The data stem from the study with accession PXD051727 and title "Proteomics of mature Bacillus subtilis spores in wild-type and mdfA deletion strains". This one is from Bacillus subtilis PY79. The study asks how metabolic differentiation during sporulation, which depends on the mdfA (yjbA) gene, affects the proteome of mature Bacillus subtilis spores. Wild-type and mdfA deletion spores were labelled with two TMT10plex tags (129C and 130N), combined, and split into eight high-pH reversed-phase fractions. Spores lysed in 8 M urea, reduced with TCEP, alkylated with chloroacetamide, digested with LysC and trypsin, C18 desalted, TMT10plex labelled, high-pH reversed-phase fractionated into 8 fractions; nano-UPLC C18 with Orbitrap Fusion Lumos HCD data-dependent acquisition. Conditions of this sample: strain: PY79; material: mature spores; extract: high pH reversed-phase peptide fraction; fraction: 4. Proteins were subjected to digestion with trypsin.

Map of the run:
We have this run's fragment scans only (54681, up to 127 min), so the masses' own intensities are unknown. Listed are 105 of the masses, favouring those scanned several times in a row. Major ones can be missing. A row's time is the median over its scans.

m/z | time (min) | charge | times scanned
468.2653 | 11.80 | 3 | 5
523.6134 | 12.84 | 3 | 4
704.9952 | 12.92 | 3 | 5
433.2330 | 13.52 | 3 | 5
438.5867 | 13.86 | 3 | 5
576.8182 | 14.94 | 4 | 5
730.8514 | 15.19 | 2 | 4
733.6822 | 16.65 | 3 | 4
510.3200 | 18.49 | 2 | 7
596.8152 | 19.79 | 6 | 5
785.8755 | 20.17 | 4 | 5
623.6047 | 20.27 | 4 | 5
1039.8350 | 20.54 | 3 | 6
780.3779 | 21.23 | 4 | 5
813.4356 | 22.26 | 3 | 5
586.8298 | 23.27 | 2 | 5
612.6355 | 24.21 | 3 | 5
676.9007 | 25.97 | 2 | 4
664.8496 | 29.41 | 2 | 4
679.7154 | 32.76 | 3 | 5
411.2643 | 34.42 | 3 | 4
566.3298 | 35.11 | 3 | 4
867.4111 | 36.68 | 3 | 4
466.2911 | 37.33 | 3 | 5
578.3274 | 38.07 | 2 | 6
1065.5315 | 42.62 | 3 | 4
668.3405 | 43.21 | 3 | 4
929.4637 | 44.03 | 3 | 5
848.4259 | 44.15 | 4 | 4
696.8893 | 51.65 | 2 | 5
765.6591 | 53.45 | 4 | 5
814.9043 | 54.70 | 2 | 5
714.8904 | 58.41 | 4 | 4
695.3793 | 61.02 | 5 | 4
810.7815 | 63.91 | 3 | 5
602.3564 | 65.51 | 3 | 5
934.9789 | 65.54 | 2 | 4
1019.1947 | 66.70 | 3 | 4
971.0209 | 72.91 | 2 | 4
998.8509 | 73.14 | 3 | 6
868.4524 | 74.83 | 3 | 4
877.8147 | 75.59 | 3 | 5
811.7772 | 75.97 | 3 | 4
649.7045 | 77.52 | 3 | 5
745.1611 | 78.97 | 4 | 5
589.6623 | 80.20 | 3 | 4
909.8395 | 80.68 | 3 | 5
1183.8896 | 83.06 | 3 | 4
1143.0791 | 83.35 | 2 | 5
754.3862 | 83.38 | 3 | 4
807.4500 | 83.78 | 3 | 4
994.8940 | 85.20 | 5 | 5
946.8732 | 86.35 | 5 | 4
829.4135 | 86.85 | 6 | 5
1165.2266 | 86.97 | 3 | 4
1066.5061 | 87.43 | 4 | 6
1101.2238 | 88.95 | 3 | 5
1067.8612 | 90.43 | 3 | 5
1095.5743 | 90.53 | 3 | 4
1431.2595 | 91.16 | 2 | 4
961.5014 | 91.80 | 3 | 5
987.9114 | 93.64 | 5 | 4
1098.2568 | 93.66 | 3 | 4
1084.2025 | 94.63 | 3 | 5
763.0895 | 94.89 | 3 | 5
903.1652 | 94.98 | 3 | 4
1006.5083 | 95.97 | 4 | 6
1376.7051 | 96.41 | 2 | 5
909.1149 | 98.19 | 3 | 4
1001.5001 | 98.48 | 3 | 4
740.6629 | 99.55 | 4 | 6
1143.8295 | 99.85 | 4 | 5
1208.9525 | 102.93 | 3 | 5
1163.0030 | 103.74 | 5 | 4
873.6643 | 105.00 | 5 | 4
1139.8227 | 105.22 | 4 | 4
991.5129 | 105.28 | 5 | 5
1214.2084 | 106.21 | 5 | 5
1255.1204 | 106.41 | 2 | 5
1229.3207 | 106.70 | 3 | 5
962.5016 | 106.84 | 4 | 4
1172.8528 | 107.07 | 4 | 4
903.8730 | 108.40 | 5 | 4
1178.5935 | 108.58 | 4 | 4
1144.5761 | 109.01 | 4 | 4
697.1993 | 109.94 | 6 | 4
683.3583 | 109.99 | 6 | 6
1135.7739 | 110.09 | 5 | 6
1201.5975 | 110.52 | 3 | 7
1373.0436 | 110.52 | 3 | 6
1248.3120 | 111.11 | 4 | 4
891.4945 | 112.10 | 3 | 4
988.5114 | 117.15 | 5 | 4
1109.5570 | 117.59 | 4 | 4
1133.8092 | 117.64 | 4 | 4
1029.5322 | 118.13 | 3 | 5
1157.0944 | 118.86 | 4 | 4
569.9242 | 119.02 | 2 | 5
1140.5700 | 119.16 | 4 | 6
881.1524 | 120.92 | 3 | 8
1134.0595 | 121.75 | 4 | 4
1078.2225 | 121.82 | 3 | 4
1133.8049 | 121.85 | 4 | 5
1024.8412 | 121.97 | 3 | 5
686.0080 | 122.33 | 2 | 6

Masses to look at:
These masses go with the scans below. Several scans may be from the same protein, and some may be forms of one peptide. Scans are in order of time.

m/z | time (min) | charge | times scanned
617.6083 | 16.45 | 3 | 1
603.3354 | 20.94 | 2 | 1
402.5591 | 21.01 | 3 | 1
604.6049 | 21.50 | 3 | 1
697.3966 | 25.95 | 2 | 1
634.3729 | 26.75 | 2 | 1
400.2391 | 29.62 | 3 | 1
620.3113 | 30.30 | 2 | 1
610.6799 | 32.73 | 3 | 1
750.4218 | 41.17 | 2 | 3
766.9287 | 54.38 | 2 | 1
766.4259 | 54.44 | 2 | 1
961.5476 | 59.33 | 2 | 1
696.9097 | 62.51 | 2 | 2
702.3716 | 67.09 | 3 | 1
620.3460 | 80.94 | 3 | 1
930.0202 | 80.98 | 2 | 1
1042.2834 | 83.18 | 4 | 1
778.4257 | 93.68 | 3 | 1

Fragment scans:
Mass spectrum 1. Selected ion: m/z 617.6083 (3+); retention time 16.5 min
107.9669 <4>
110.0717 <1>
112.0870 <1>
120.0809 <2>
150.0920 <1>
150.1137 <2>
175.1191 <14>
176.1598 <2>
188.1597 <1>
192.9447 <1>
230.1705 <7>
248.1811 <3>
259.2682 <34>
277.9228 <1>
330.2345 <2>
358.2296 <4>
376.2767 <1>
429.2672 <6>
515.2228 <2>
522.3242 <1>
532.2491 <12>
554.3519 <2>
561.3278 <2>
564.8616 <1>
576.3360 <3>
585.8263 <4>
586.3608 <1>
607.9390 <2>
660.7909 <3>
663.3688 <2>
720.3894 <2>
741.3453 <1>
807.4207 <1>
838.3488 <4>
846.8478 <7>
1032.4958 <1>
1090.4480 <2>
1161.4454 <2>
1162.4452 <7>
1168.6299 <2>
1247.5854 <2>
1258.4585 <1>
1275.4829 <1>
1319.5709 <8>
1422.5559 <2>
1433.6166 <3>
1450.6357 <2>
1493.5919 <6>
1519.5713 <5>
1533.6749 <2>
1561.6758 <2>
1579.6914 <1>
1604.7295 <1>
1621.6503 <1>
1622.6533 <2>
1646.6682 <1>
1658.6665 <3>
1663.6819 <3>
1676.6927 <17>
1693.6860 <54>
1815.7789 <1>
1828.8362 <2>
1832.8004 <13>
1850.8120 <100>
Best candidate: [+229.1629]-QAFSGSSGSSGDNQDR, carrying a sodium ion in place of a proton (+21.982 Da) at an undetermined site
Confidence: 90%
Protein: Uncharacterized protein YhcM (yhcM, P54597)
Fragment ions: {"175.1191": "y1", "532.2491": "y4", "1275.4829": "y13", "1422.5559": "y14", "1493.5919": "y15", "358.2296": "b1", "429.2672": "b2", "576.3360": "b3", "663.3688": "b4", "720.3894": "b5", "807.4207": "b6", "1319.5709": "b12", "1433.6166": "b13", "1561.6758": "b14", "1676.6927": "b15", "515.2228": "y4-NH3", "1258.4585": "y13-NH3", "330.2345": "a1", "1533.6749": "a14", "1850.8120": "precursor", "112.0870": "immonium R-NH3", "120.0809": "immonium F", "230.1705": "tag ion"}

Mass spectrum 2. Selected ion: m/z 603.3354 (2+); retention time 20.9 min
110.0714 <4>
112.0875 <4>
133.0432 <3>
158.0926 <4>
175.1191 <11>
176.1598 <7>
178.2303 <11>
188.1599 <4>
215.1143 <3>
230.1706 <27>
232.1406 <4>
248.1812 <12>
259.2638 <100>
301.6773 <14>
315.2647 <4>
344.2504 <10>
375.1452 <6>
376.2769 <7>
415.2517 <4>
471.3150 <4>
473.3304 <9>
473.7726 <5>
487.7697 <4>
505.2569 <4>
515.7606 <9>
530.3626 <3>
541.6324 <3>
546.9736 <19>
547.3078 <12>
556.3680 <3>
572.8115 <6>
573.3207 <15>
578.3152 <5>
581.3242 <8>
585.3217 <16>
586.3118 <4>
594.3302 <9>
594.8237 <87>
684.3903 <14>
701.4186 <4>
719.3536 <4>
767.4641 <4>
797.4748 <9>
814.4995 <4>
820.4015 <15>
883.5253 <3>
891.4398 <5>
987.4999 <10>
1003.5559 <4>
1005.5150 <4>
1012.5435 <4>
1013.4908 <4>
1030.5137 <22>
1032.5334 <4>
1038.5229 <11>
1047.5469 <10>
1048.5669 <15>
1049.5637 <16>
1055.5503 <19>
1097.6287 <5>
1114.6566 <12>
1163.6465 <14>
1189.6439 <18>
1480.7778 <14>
Best candidate: [+229.1629]-RTDVLC[+57.0215]GR
Confidence: 99%
Protein: Pantothenate synthetase (panC, P52998)
Fragment ions: {"175.1191": "y1", "232.1406": "y2", "505.2569": "y4", "719.3536": "y6", "820.4015": "y7", "701.4186": "b4", "814.4995": "b5", "487.7697": "b6^2+", "158.0926": "y1-NH3", "215.1143": "y2-NH3", "375.1452": "y3-NH3", "585.3217": "b3-NH3", "684.3903": "b4-NH3", "797.4748": "b5-NH3", "594.3302": "precursor-H2O^2+", "594.8237": "precursor-NH3^2+", "112.0875": "immonium R-NH3", "133.0432": "immonium C(cam)", "230.1706": "tag ion"}

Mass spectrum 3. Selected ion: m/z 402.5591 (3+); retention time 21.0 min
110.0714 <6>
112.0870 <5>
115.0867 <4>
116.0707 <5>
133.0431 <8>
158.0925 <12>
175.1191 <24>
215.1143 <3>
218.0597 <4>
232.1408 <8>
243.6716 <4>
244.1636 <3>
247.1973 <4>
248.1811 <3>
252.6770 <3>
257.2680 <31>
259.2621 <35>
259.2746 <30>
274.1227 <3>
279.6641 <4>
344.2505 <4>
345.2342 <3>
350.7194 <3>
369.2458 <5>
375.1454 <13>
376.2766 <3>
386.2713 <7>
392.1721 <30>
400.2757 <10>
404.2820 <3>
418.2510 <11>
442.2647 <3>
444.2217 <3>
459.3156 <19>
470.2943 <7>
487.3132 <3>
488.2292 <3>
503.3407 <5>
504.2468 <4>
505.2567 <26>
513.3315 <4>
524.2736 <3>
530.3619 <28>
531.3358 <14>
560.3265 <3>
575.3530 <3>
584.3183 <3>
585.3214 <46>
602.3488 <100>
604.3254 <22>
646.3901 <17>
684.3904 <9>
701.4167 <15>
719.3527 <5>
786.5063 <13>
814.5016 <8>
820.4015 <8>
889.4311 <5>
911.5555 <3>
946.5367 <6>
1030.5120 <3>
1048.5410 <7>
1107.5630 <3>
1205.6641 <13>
Same neutral mass as scan 2, in a different charge state and at about the same time. The peaks in common include scan 2's b4, b5, y1, y2, y4, y6 and y7.
Best candidate: [+229.1629]-RTDVLC[+57.0215]GR
Confidence: 99%
Protein: Pantothenate synthetase (panC, P52998)
Fragment ions: {"175.1191": "y1", "232.1408": "y2", "392.1721": "y3", "505.2567": "y4", "604.3254": "y5", "719.3527": "y6", "820.4015": "y7", "386.2713": "b1", "244.1636": "b2^2+", "602.3488": "b3", "701.4167": "b4", "814.5016": "b5", "158.0925": "y1-NH3", "215.1143": "y2-NH3", "375.1454": "y3-NH3", "488.2292": "y4-NH3", "470.2943": "b2-NH3", "585.3214": "b3-NH3", "684.3904": "b4-NH3", "786.5063": "a5", "1205.6641": "precursor", "218.0597": "int. C[+57.0215]G", "274.1227": "int. LC[+57.0215]", "112.0870": "immonium R-NH3", "133.0431": "immonium C(cam)"}

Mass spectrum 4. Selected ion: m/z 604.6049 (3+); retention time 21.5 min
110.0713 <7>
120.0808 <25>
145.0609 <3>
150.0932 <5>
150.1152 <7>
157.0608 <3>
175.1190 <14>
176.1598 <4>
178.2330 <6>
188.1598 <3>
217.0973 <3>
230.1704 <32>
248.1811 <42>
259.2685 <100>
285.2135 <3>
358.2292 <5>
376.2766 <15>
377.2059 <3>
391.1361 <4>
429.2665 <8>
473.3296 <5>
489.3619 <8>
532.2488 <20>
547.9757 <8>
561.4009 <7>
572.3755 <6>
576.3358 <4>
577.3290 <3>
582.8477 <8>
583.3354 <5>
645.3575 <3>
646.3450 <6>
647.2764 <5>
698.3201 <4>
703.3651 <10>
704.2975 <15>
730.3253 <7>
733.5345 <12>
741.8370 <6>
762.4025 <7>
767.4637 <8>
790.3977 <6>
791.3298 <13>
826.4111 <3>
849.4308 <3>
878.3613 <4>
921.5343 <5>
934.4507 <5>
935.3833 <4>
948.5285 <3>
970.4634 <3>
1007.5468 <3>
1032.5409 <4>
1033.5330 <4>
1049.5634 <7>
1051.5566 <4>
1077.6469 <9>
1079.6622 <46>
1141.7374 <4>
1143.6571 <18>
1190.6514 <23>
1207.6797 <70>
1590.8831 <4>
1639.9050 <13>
Best candidate: unidentified

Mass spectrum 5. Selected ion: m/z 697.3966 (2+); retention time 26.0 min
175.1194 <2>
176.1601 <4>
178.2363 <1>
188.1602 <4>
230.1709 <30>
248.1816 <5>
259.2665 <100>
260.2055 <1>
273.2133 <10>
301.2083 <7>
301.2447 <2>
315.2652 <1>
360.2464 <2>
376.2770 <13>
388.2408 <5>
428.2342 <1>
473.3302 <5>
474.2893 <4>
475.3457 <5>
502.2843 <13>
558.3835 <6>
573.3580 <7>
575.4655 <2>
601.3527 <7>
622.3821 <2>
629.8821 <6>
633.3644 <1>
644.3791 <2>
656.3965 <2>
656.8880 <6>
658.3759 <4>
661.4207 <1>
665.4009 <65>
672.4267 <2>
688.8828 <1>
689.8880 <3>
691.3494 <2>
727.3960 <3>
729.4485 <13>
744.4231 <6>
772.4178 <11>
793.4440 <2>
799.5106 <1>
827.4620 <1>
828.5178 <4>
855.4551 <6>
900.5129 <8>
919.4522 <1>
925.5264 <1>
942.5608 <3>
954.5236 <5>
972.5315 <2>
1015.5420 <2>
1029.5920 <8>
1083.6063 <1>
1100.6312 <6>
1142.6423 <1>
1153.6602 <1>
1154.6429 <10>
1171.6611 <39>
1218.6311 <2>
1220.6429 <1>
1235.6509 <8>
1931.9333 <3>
Best candidate: [+229.1629]-ASNVGNM[+15.9949]VK[+229.1629]
Confidence: 99%
Protein: Uncharacterized protein YhcM (yhcM, P54597)
Fragment ions: {"376.2770": "y1", "475.3457": "y2", "622.3821": "y3", "793.4440": "y5", "301.2083": "b1", "388.2408": "b2", "502.2843": "b3", "601.3527": "b4", "658.3759": "b5", "772.4178": "b6", "919.4522": "b7", "558.3835": "y3-CH4SO", "672.4267": "y4-CH4SO", "729.4485": "y5-CH4SO", "828.5178": "y6-CH4SO", "942.5608": "y7-CH4SO", "1029.5920": "y8-CH4SO", "855.4551": "b7-CH4SO", "954.5236": "b8-CH4SO", "273.2133": "a1", "360.2464": "a2", "474.2893": "a3", "573.3580": "a4", "744.4231": "a6", "665.4009": "precursor-CH4SO^2+", "688.8828": "precursor-NH3^2+", "230.1709": "tag ion"}

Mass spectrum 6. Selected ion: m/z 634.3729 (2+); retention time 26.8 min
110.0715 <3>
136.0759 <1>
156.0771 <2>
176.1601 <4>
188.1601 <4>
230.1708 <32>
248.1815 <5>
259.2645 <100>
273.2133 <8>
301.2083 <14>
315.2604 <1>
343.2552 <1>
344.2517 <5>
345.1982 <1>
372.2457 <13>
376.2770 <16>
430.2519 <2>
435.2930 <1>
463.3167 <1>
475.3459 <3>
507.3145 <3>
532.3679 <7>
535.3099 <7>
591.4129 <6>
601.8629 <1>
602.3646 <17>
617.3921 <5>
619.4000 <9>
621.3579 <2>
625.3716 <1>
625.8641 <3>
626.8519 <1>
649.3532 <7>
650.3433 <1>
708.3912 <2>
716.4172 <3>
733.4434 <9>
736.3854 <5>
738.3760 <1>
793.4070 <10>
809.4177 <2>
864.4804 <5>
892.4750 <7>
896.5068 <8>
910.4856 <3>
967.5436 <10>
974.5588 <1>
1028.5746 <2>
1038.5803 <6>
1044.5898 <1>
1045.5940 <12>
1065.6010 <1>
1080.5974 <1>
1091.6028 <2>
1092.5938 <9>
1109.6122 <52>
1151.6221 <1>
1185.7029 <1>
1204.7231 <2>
Best candidate: [+229.1629]-AAYNSGVK[+229.1629]
Confidence: 99%
Protein: Na(+)/H(+) antiporter subunit G (mrpG, O05227)
Fragment ions: {"376.2770": "y1", "475.3459": "y2", "532.3679": "y3", "619.4000": "y4", "733.4434": "y5", "896.5068": "y6", "967.5436": "y7", "301.2083": "b1", "372.2457": "b2", "535.3099": "b3", "649.3532": "b4", "736.3854": "b5", "793.4070": "b6", "892.4750": "b7", "716.4172": "y5-NH3", "273.2133": "a1", "344.2517": "a2", "507.3145": "a3", "621.3579": "a4", "708.3912": "a5", "864.4804": "a7", "625.3716": "precursor-H2O^2+", "625.8641": "precursor-NH3^2+", "136.0759": "immonium Y", "230.1708": "tag ion"}

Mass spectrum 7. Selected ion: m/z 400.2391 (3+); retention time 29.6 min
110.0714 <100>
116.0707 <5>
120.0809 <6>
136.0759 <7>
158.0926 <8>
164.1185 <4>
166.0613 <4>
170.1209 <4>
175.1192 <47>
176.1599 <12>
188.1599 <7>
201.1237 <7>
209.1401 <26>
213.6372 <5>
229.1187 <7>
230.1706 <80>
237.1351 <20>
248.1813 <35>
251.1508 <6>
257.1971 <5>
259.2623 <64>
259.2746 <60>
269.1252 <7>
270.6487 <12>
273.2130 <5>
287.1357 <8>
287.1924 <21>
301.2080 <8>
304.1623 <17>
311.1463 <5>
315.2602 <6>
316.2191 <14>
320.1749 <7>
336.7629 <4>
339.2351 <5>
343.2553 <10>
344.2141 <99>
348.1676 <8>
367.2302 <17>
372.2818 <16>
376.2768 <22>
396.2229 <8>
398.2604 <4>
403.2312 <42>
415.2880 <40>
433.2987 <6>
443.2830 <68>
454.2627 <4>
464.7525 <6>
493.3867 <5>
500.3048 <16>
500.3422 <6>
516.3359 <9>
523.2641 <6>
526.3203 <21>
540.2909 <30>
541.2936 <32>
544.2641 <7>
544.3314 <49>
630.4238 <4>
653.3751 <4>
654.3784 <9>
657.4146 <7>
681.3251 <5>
Best candidate: [+229.1629]-NVTIHVER isolated at M+2
Confidence: 99%
Protein: Pantothenate synthetase (panC, P52998)
Fragment ions: {"175.1192": "y1", "304.1623": "y2", "403.2312": "y3", "540.2909": "y4", "270.6487": "y4^2+", "653.3751": "y5", "344.2141": "b1", "443.2830": "b2", "544.3314": "b3", "657.4146": "b4", "158.0926": "y1-NH3", "287.1357": "y2-NH3", "523.2641": "y4-NH3", "526.3203": "b3-H2O", "316.2191": "a1", "415.2880": "a2", "516.3359": "a3", "201.1237": "int. VT", "209.1401": "int. HV-CO", "229.1187": "int. VE", "237.1351": "int. HV", "251.1508": "int. IH", "110.0714": "immonium H", "230.1706": "tag ion", "541.2936": "y4 13C", "654.3784": "y5 13C"}

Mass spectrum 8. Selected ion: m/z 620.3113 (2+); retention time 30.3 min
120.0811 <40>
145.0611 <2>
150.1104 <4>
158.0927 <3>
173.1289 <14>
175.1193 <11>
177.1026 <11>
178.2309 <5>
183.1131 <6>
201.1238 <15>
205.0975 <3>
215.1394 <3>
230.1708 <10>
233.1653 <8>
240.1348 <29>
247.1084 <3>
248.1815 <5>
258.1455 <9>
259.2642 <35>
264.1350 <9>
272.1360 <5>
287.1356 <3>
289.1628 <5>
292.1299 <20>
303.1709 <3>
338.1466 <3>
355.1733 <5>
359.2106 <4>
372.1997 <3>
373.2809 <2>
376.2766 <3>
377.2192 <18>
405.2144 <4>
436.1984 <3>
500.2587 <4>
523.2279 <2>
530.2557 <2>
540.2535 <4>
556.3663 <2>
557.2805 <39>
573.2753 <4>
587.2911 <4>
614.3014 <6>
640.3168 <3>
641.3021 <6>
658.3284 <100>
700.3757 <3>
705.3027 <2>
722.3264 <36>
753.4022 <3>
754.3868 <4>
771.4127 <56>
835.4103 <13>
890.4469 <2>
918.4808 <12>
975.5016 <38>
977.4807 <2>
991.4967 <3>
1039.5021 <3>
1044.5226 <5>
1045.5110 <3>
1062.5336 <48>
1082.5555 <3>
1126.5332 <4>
Best candidate: ISGFITGQM[+15.9949]NR
Confidence: 99%
Protein: Uncharacterized protein YhcM (yhcM, P54597)
Fragment ions: {"175.1193": "y1", "289.1628": "y2", "436.1984": "y3", "722.3264": "y6", "835.4103": "y7", "1039.5021": "y9", "1126.5332": "y10", "201.1238": "b2", "258.1455": "b3", "405.2144": "b4", "158.0927": "y1-NH3", "272.1360": "y2-NH3", "372.1997": "y3-CH4SO", "500.2587": "y4-CH4SO", "557.2805": "y5-CH4SO", "658.3284": "y6-CH4SO", "705.3027": "y6-NH3", "771.4127": "y7-CH4SO", "918.4808": "y8-CH4SO", "975.5016": "y9-CH4SO", "1062.5336": "y10-CH4SO", "183.1131": "b2-H2O", "240.1348": "b3-H2O", "173.1289": "a2", "377.2192": "a4", "287.1356": "int. TGQ", "292.1299": "int. SGF", "120.0811": "immonium F"}

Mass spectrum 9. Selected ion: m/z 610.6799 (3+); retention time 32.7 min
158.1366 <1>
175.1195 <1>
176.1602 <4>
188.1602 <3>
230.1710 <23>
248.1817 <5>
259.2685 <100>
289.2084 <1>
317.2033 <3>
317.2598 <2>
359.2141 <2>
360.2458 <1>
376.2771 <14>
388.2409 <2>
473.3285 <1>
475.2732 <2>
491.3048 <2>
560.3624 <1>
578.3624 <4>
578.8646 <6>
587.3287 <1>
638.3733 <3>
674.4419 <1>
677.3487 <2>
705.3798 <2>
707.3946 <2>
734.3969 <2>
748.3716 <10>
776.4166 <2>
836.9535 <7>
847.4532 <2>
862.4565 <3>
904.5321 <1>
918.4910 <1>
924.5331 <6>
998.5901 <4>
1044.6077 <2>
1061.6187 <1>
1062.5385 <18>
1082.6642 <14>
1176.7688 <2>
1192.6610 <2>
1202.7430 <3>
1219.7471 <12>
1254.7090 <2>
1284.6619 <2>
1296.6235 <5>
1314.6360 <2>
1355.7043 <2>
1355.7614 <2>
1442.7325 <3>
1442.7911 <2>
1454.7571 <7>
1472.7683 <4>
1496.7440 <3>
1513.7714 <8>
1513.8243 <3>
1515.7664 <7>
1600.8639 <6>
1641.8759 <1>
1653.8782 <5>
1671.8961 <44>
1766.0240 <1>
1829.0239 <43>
Best candidate: [+229.1629]-SASTGDSK[+229.1629]FDK[+229.1629]
Confidence: 99%
Protein: Carboxy-terminal processing protease CtpA (ctpA, O34666)
Fragment ions: {"376.2771": "y1", "491.3048": "y2", "638.3733": "y3", "1082.6642": "y5", "1254.7090": "y7", "1355.7614": "y8", "1442.7911": "y9", "1513.8243": "y10", "317.2033": "b1", "388.2409": "b2", "475.2732": "b3", "748.3716": "b6", "1192.6610": "b8", "1454.7571": "b10", "289.2084": "a1", "360.2458": "a2", "230.1710": "tag ion"}

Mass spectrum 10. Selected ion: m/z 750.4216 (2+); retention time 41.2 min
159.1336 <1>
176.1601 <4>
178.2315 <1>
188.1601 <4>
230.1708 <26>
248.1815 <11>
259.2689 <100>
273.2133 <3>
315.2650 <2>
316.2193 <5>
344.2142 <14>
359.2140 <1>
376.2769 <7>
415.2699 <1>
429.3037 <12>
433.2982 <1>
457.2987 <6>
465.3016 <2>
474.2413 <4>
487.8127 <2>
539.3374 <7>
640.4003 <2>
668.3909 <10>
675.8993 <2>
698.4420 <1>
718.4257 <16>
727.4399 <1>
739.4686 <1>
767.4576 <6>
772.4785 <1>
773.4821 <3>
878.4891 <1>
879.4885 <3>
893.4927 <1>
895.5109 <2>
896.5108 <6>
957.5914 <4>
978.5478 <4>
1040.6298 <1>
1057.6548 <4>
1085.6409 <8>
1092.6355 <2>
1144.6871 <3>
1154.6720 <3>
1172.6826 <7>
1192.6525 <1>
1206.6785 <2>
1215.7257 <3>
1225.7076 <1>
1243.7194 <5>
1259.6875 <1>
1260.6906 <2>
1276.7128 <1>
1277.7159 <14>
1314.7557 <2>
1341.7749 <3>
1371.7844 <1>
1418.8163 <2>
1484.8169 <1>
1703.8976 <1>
Best candidate: [+229.1629]-NIM[+15.9949]QVEYK[+229.1629] isolated at M+1
Confidence: 99%
Protein: Carboxy-terminal processing protease CtpA (ctpA, O34666)
Fragment ions: {"376.2769": "y1", "539.3374": "y2", "767.4576": "y4", "895.5109": "y5", "344.2142": "b1", "457.2987": "b2", "878.4891": "y5-NH3", "978.5478": "y6-CH4SO", "668.3909": "b4-CH4SO", "896.5108": "b6-CH4SO", "316.2193": "a1", "429.3037": "a2", "230.1708": "tag ion", "879.4885": "y5-NH3 13C"}

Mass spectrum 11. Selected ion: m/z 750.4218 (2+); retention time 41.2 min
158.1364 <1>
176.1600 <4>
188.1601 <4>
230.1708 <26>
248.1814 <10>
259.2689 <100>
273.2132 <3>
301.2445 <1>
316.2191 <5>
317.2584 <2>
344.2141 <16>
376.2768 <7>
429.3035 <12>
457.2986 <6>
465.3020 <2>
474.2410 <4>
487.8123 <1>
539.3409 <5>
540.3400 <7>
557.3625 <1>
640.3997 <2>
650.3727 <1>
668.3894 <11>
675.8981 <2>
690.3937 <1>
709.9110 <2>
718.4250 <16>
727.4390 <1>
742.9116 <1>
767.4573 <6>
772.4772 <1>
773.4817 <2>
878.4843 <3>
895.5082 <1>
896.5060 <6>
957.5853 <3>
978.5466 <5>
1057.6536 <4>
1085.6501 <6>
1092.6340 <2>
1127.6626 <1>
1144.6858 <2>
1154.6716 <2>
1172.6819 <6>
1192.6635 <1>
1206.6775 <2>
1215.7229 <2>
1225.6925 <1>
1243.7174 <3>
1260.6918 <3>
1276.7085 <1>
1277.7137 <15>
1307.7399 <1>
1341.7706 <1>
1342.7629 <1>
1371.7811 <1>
Best candidate: [+229.1629]-NIM[+15.9949]QVEYK[+229.1629] isolated at M+1
Confidence: 99%
Protein: Carboxy-terminal processing protease CtpA (ctpA, O34666)
Fragment ions: {"376.2768": "y1", "539.3409": "y2", "668.3894": "y3", "767.4573": "y4", "895.5082": "y5", "344.2141": "b1", "457.2986": "b2", "650.3727": "y3-H2O", "878.4843": "y5-NH3", "978.5466": "y6-CH4SO", "540.3400": "b3-CH4SO", "896.5060": "b6-CH4SO", "316.2191": "a1", "429.3035": "a2", "230.1708": "tag ion"}

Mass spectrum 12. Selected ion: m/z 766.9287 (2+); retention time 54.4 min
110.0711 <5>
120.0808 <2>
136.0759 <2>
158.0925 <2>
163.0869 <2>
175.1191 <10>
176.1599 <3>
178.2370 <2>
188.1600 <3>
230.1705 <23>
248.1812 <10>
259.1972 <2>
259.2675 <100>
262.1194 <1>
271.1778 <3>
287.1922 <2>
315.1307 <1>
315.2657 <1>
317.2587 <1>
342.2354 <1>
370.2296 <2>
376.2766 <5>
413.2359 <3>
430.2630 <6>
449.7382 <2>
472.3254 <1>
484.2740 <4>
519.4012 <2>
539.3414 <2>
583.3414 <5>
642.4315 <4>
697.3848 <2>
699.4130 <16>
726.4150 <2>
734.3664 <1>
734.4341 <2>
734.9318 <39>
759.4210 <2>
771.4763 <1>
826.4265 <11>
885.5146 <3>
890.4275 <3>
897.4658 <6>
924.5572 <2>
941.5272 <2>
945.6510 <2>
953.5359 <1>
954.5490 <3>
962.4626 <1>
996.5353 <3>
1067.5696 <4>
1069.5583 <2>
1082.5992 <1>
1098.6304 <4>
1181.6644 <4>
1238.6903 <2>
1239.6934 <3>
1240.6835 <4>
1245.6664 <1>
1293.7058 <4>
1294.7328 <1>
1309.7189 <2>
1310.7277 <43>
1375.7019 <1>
Best candidate: [+229.1629]-GM[+15.9949]NVNEAVALIR isolated at M+1
Confidence: 90%
Protein: Carboxy-terminal processing protease CtpA (ctpA, O34666)
Fragment ions: {"175.1191": "y1", "472.3254": "y4", "642.4315": "y6", "771.4763": "y7", "885.5146": "y8", "1098.6304": "y10", "1245.6664": "y11", "287.1922": "b1", "890.4275": "b6", "158.0925": "y1-NH3", "271.1778": "y2-NH3", "1181.6644": "y11-CH4SO", "370.2296": "b2-CH4SO", "484.2740": "b3-CH4SO", "583.3414": "b4-CH4SO", "697.3848": "b5-CH4SO", "826.4265": "b6-CH4SO", "897.4658": "b7-CH4SO", "996.5353": "b8-CH4SO", "1067.5696": "b9-CH4SO", "259.1972": "a1", "734.4341": "precursor-CH4SO^2+", "230.1705": "tag ion", "734.9318": "precursor-CH4SO^2+ 13C"}

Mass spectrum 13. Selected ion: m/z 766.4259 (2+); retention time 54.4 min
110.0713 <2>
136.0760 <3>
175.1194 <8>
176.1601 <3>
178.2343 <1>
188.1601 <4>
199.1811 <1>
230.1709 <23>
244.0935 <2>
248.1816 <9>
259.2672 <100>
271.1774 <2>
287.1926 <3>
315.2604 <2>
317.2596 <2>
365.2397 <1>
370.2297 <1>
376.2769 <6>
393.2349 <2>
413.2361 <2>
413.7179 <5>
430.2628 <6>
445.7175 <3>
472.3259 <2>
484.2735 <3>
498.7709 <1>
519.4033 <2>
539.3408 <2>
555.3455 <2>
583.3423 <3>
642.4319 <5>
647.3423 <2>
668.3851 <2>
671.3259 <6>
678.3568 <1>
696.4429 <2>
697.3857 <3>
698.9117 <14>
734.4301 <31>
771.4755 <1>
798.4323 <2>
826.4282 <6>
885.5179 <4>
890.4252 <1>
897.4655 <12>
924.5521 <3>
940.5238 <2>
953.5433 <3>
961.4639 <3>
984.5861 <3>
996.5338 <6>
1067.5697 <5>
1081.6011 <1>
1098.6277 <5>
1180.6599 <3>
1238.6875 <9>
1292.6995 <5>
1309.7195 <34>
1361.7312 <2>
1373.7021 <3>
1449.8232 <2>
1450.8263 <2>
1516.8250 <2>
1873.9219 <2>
Best candidate: [+229.1629]-GM[+15.9949]NVNEAVALIR
Confidence: 90%
Protein: Carboxy-terminal processing protease CtpA (ctpA, O34666)
Fragment ions: {"175.1194": "y1", "472.3259": "y4", "642.4319": "y6", "771.4755": "y7", "885.5179": "y8", "984.5861": "y9", "1098.6277": "y10", "287.1926": "b1", "647.3423": "b4", "890.4252": "b6", "961.4639": "b7", "271.1774": "y2-NH3", "1081.6011": "y10-NH3", "370.2297": "b2-CH4SO", "484.2735": "b3-CH4SO", "583.3423": "b4-CH4SO", "697.3857": "b5-CH4SO", "826.4282": "b6-CH4SO", "897.4655": "b7-CH4SO", "996.5338": "b8-CH4SO", "1067.5697": "b9-CH4SO", "1180.6599": "b10-CH4SO", "734.4301": "precursor-CH4SO^2+", "230.1709": "tag ion"}

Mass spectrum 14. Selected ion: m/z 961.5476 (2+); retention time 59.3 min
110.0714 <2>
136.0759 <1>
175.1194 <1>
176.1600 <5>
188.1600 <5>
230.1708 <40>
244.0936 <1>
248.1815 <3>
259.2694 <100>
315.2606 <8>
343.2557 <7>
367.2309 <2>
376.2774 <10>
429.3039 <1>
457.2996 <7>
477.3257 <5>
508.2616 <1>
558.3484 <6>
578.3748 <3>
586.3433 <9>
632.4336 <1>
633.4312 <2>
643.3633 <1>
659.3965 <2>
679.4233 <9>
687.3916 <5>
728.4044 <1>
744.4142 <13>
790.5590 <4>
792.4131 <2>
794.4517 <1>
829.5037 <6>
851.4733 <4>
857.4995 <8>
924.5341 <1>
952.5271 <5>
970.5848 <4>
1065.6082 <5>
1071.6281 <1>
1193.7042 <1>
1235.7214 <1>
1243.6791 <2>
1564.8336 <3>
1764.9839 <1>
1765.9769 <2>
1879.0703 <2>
Best candidate: [+229.1629]-LNETGILTGDTTTK[+229.1629]
Confidence: 99%
Protein: Carboxy-terminal processing protease CtpA (ctpA, O34666)
Fragment ions: {"376.2774": "y1", "477.3257": "y2", "578.3748": "y3", "679.4233": "y4", "794.4517": "y5", "851.4733": "y6", "952.5271": "y7", "1065.6082": "y8", "1235.7214": "y10", "343.2557": "b1", "457.2996": "b2", "586.3433": "b3", "687.3916": "b4", "744.4142": "b5", "857.4995": "b6", "970.5848": "b7", "1071.6281": "b8", "1243.6791": "b10", "315.2606": "a1", "429.3039": "a2", "558.3484": "a3", "659.3965": "a4", "829.5037": "a6", "230.1708": "tag ion"}

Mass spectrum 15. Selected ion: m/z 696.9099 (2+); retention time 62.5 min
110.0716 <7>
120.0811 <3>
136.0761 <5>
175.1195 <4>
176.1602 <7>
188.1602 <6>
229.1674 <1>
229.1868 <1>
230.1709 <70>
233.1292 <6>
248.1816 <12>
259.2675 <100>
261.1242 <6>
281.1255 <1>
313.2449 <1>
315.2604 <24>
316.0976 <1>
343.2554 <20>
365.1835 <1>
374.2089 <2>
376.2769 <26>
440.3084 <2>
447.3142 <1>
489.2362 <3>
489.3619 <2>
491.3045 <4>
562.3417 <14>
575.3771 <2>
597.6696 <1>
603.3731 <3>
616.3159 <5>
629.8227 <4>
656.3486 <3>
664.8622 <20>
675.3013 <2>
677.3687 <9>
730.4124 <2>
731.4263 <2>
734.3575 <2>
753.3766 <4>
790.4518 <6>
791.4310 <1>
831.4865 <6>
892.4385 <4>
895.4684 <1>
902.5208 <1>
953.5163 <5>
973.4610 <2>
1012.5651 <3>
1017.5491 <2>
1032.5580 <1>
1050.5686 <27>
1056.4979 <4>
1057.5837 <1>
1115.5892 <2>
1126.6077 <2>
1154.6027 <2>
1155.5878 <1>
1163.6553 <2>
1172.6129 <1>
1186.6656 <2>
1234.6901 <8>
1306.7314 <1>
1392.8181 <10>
Best candidate: [+229.1629]-LPYLDADK[+229.1629]
Confidence: 99%
Protein: Carboxy-terminal processing protease CtpA (ctpA, O34666)
Fragment ions: {"376.2769": "y1", "491.3045": "y2", "562.3417": "y3", "677.3687": "y4", "790.4518": "y5", "953.5163": "y6", "1050.5686": "y7", "343.2554": "b1", "440.3084": "b2", "603.3731": "b3", "831.4865": "b5", "902.5208": "b6", "1017.5491": "b7", "1032.5580": "y7-H2O", "315.2604": "a1", "575.3771": "a3", "1392.8181": "precursor", "374.2089": "int. PYL", "489.2362": "int. PYLD", "675.3013": "int. PYLDAD", "136.0761": "immonium Y", "230.1709": "tag ion"}

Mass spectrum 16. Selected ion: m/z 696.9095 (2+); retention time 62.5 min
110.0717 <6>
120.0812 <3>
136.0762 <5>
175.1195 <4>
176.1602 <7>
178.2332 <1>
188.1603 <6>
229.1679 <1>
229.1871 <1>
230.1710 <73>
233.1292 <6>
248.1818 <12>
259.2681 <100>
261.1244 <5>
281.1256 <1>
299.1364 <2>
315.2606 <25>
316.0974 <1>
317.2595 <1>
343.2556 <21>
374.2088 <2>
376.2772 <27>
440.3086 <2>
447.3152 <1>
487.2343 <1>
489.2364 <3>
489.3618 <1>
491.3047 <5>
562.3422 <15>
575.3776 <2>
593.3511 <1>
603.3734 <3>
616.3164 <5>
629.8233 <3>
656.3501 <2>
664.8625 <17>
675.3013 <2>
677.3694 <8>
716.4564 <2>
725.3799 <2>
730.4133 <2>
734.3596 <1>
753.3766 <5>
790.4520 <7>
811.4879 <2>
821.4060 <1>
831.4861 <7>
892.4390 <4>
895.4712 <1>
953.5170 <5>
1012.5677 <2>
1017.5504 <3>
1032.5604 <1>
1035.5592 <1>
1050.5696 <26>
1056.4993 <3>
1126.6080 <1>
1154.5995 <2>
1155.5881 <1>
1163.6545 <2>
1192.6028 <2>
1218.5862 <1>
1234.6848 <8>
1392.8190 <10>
The same precursor as scan 15 and at about the same time. Shared peaks include scan 15's b7, y1, y2, y3, y4, y5, y6 and y7.
Best candidate: [+229.1629]-LPYLDADK[+229.1629]
Confidence: 99%
Protein: Carboxy-terminal processing protease CtpA (ctpA, O34666)
Fragment ions: {"376.2772": "y1", "491.3047": "y2", "562.3422": "y3", "677.3694": "y4", "790.4520": "y5", "953.5170": "y6", "1050.5696": "y7", "343.2556": "b1", "440.3086": "b2", "603.3734": "b3", "716.4564": "b4", "831.4861": "b5", "1017.5504": "b7", "1032.5604": "y7-H2O", "315.2606": "a1", "575.3776": "a3", "1392.8190": "precursor", "374.2088": "int. PYL", "489.2364": "int. PYLD", "675.3013": "int. PYLDAD", "136.0762": "immonium Y", "230.1710": "tag ion"}

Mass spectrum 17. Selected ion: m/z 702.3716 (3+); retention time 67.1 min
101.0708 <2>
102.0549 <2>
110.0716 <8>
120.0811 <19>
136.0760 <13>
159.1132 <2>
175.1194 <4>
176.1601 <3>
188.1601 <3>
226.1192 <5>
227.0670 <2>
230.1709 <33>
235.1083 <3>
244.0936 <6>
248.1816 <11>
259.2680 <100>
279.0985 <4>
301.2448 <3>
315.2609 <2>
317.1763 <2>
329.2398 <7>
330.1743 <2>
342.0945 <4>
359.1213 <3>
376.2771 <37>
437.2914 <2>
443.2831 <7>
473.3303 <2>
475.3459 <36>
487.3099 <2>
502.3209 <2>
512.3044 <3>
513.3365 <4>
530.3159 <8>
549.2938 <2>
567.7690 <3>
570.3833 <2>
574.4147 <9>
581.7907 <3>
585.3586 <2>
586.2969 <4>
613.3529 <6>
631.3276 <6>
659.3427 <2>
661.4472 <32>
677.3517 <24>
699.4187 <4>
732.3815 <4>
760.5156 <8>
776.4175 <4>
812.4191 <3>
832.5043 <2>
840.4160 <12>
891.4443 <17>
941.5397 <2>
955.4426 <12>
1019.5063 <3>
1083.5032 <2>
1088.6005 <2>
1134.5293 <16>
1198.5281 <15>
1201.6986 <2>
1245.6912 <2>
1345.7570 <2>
Best candidate: [+229.1629]-VNSM[+15.9949]YDQDFVSVVK[+229.1629]
Confidence: 99%
Protein: Carboxy-terminal processing protease CtpA (ctpA, O34666)
Fragment ions: {"376.2771": "y1", "475.3459": "y2", "574.4147": "y3", "661.4472": "y4", "760.5156": "y5", "329.2398": "b1", "443.2831": "b2", "530.3159": "b3", "677.3517": "b4", "840.4160": "b5", "955.4426": "b6", "1083.5032": "b7", "1198.5281": "b8", "512.3044": "b3-H2O", "613.3529": "b4-CH4SO", "659.3427": "b4-H2O", "776.4175": "b5-CH4SO", "891.4443": "b6-CH4SO", "1019.5063": "b7-CH4SO", "1134.5293": "b8-CH4SO", "301.2448": "a1", "502.3209": "a3", "812.4191": "a5", "244.0936": "int. DQ", "279.0985": "int. YD", "359.1213": "int. DQD", "101.0708": "immonium Q", "120.0811": "immonium F", "136.0760": "immonium Y", "230.1709": "tag ion"}

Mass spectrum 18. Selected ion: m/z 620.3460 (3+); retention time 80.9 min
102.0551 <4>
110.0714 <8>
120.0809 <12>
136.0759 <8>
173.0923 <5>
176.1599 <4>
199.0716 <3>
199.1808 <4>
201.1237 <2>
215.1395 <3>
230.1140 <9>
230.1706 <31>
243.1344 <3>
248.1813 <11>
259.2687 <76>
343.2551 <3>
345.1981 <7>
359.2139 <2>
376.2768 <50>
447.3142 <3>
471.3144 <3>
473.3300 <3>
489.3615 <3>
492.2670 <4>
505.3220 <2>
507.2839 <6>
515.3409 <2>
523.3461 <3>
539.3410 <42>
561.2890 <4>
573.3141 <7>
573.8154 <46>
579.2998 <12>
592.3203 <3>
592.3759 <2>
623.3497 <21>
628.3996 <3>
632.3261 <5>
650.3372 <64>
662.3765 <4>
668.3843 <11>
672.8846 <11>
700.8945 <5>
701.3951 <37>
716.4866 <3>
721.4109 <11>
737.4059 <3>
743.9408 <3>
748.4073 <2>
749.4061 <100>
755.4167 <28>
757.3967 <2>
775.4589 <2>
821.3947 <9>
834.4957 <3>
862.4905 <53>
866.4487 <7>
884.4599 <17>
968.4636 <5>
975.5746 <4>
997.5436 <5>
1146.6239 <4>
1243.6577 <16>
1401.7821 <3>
Best candidate: [+229.1629]-DFSAVLLESEYK[+229.1629]
Confidence: 99%
Protein: Immunity protein WapI (wapI, Q07836)
Fragment ions: {"376.2768": "y1", "539.3410": "y2", "668.3843": "y3", "755.4167": "y4", "884.4599": "y5", "997.5436": "y6", "345.1981": "b1", "492.2670": "b2", "579.2998": "b3", "650.3372": "b4", "749.4061": "b5", "862.4905": "b6", "975.5746": "b7", "737.4059": "y4-H2O", "866.4487": "y5-H2O", "561.2890": "b3-H2O", "632.3261": "b4-H2O", "721.4109": "a5", "834.4957": "a6", "215.1395": "int. LE-CO", "243.1344": "int. LE", "102.0551": "immonium E", "120.0809": "immonium F", "136.0759": "immonium Y", "230.1706": "tag ion"}

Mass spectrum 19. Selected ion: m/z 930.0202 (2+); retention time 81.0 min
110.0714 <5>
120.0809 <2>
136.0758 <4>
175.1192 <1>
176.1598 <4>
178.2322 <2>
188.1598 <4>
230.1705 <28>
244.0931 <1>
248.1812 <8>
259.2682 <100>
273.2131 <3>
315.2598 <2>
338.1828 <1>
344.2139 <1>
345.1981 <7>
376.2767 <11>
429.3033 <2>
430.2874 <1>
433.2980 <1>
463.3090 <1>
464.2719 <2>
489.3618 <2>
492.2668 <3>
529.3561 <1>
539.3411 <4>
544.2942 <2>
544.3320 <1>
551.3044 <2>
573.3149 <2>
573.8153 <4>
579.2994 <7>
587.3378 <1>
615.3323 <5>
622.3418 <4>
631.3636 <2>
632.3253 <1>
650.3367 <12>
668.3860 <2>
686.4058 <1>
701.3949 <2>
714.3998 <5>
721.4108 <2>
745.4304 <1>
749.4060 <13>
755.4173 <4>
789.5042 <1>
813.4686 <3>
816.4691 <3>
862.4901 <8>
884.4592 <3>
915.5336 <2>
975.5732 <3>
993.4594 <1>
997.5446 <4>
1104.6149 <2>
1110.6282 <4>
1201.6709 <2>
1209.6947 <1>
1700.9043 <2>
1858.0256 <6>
Same neutral mass as scan 18, at another charge and at about the same time. Shared peaks include that scan's b6, b7, y1, y2, y3, y4, y5 and y6.
Best candidate: [+229.1629]-DFSAVLLESEYK[+229.1629]
Confidence: 90%
Protein: Immunity protein WapI (wapI, Q07836)
Fragment ions: {"376.2767": "y1", "539.3411": "y2", "668.3860": "y3", "755.4173": "y4", "884.4592": "y5", "997.5446": "y6", "1110.6282": "y7", "1209.6947": "y8", "345.1981": "b1", "492.2668": "b2", "579.2994": "b3", "650.3367": "b4", "749.4060": "b5", "862.4901": "b6", "975.5732": "b7", "1104.6149": "b8", "632.3253": "b4-H2O", "464.2719": "a2", "551.3044": "a3", "622.3418": "a4", "721.4108": "a5", "120.0809": "immonium F", "136.0758": "immonium Y", "230.1705": "tag ion"}

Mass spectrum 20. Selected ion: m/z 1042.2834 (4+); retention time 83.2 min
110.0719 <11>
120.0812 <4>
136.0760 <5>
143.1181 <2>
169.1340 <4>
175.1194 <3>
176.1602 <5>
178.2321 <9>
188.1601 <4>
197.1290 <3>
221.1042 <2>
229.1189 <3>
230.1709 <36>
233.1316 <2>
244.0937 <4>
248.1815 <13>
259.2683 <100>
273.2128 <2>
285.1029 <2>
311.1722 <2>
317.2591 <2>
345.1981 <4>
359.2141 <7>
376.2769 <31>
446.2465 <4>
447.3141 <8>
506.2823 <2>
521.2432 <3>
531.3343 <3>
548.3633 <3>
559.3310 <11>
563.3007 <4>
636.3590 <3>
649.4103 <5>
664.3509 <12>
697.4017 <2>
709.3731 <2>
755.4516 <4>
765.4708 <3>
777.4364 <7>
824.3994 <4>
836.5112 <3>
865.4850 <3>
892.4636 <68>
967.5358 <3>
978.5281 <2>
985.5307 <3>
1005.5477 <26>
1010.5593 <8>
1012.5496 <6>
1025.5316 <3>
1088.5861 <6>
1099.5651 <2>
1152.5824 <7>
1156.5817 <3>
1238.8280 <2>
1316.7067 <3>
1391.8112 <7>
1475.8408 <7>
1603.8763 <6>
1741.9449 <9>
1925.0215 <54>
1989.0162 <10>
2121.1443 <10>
Best candidate: [+229.1629]-DTIPVETVYSEM[+15.9949]K[+229.1629]DN[+0.9840]NIGEIQ[+0.9840]ITSFSETTAK[+229.1629]
Confidence: 30%
Close rivals: [+229.1629]-DTIPVETVYSEM[+15.9949]K[+229.1629]DN[+0.9840]N[+0.9840]IGEIQITSFSETTAK[+229.1629] [25%]; [+229.1629]-DTIPVETVYSEM[+15.9949]K[+229.1629]DN[+0.9840]NIGEIQITSFSETTAK[+229.1629] isolated at M+1 [15%]; [+229.1629]-DTIPVETVYSEM[+15.9949]K[+229.1629]DNN[+0.9840]IGEIQ[+0.9840]ITSFSETTAK[+229.1629] [10%]
Protein: Carboxy-terminal processing protease CtpA (ctpA, O34666)
Fragment ions (first sequence): {"376.2769": "y1", "447.3141": "y2", "548.3633": "y3", "649.4103": "y4", "865.4850": "y6", "1012.5496": "y7", "345.1981": "b1", "446.2465": "b2", "559.3310": "b3", "755.4516": "b5", "1156.5817": "b16^2+", "967.5358": "b7-H2O", "1316.7067": "b10-H2O", "531.3343": "a3", "120.0812": "immonium F", "136.0760": "immonium Y", "230.1709": "tag ion"}

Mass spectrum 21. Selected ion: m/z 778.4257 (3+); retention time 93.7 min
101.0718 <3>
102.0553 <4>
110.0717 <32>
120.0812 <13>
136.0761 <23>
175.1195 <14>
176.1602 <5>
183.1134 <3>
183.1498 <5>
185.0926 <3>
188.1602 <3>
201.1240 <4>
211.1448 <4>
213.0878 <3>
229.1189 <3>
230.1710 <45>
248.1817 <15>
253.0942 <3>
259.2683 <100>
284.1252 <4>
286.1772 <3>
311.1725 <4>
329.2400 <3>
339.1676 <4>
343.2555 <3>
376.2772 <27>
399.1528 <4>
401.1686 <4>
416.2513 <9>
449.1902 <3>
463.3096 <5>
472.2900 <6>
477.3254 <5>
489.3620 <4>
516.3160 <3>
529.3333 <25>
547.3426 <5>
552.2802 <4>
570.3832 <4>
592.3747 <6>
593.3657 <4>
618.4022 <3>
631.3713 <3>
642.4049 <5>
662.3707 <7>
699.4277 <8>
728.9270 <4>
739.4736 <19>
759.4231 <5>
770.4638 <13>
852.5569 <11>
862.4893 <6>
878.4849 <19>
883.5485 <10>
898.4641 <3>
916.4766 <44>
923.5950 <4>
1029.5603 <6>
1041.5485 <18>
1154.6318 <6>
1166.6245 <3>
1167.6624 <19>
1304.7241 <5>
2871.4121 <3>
Best candidate: [+229.1629]-WLPIIAEN[+0.9840]HLPSSEILDR
Confidence: 98%
Protein: Putative ring-cleaving dioxygenase MhqE (mhqE, O34543)
Fragment ions: {"175.1195": "y1", "516.3160": "y4", "916.4766": "y8", "1029.5603": "y9", "1166.6245": "y10", "416.2513": "b1", "529.3333": "b2", "739.4736": "b4", "852.5569": "b5", "923.5950": "b6", "1167.6624": "b8", "1304.7241": "b9", "898.4641": "y8-H2O", "401.1686": "int. PSSE", "102.0553": "immonium E", "110.0717": "immonium H", "230.1710": "tag ion"}

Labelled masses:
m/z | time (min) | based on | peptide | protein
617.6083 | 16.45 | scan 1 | [+229.1629]-QAFSGSSGSSGDNQDR and a sodium ion in place of a proton (+21.982 Da), position not fixed by the fragments | yhcM
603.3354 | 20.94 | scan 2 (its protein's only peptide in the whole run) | [+229.1629]-RTDVLC[+57.0215]GR | panC (rests on one peptide)
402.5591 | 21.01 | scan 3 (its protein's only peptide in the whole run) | [+229.1629]-RTDVLC[+57.0215]GR | panC (rests on one peptide)
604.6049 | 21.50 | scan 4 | unknown | -
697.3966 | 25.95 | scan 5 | [+229.1629]-ASNVGNM[+15.9949]VK[+229.1629] | yhcM
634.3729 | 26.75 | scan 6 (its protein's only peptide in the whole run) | [+229.1629]-AAYNSGVK[+229.1629] | mrpG (rests on one peptide)
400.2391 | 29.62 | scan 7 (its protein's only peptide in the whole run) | [+229.1629]-NVTIHVER isolated at M+2 | panC (rests on one peptide)
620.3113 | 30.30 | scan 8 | ISGFITGQM[+15.9949]NR | yhcM
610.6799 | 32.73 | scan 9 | [+229.1629]-SASTGDSK[+229.1629]FDK[+229.1629] | ctpA
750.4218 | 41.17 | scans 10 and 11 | [+229.1629]-NIM[+15.9949]QVEYK[+229.1629] isolated at M+1 | ctpA
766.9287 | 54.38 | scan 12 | [+229.1629]-GM[+15.9949]NVNEAVALIR isolated at M+1 | ctpA
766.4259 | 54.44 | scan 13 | [+229.1629]-GM[+15.9949]NVNEAVALIR | ctpA
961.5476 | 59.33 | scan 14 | [+229.1629]-LNETGILTGDTTTK[+229.1629] | ctpA
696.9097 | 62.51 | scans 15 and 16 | [+229.1629]-LPYLDADK[+229.1629] | ctpA
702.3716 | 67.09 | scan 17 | [+229.1629]-VNSM[+15.9949]YDQDFVSVVK[+229.1629] | ctpA
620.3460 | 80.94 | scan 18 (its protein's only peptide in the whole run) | [+229.1629]-DFSAVLLESEYK[+229.1629] | wapI (rests on one peptide)
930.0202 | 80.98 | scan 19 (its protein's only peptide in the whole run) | [+229.1629]-DFSAVLLESEYK[+229.1629] | wapI (rests on one peptide)
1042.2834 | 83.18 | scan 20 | [+229.1629]-DTIPVETVYSEM[+15.9949]K[+229.1629]DN[+0.9840]NIGEIQ[+0.9840]ITSFSETTAK[+229.1629] (modification uncertain) | ctpA
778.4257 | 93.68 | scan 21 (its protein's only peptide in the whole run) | [+229.1629]-WLPIIAEN[+0.9840]HLPSSEILDR | mhqE (rests on one peptide)

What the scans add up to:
- Scans 1, 5 and 8: 3 peptides of Uncharacterized protein YhcM (yhcM, P54597). These scans cover residues 33-43 and 53-77 of its 151 residues.
- Scans 2, 3 and 7: 2 peptides of Pantothenate synthetase (panC, P52998). These scans cover residues 104-119 of its 286 residues.
- Scans 9, 10, 11, 12, 13, 14, 15, 16, 17 and 20: 7 peptides of Carboxy-terminal processing protease CtpA (ctpA, O34666). These scans cover residues 36-46, 149-160, 186-216, 261-268, 371-378, 405-418 and 426-439 of its 466 residues.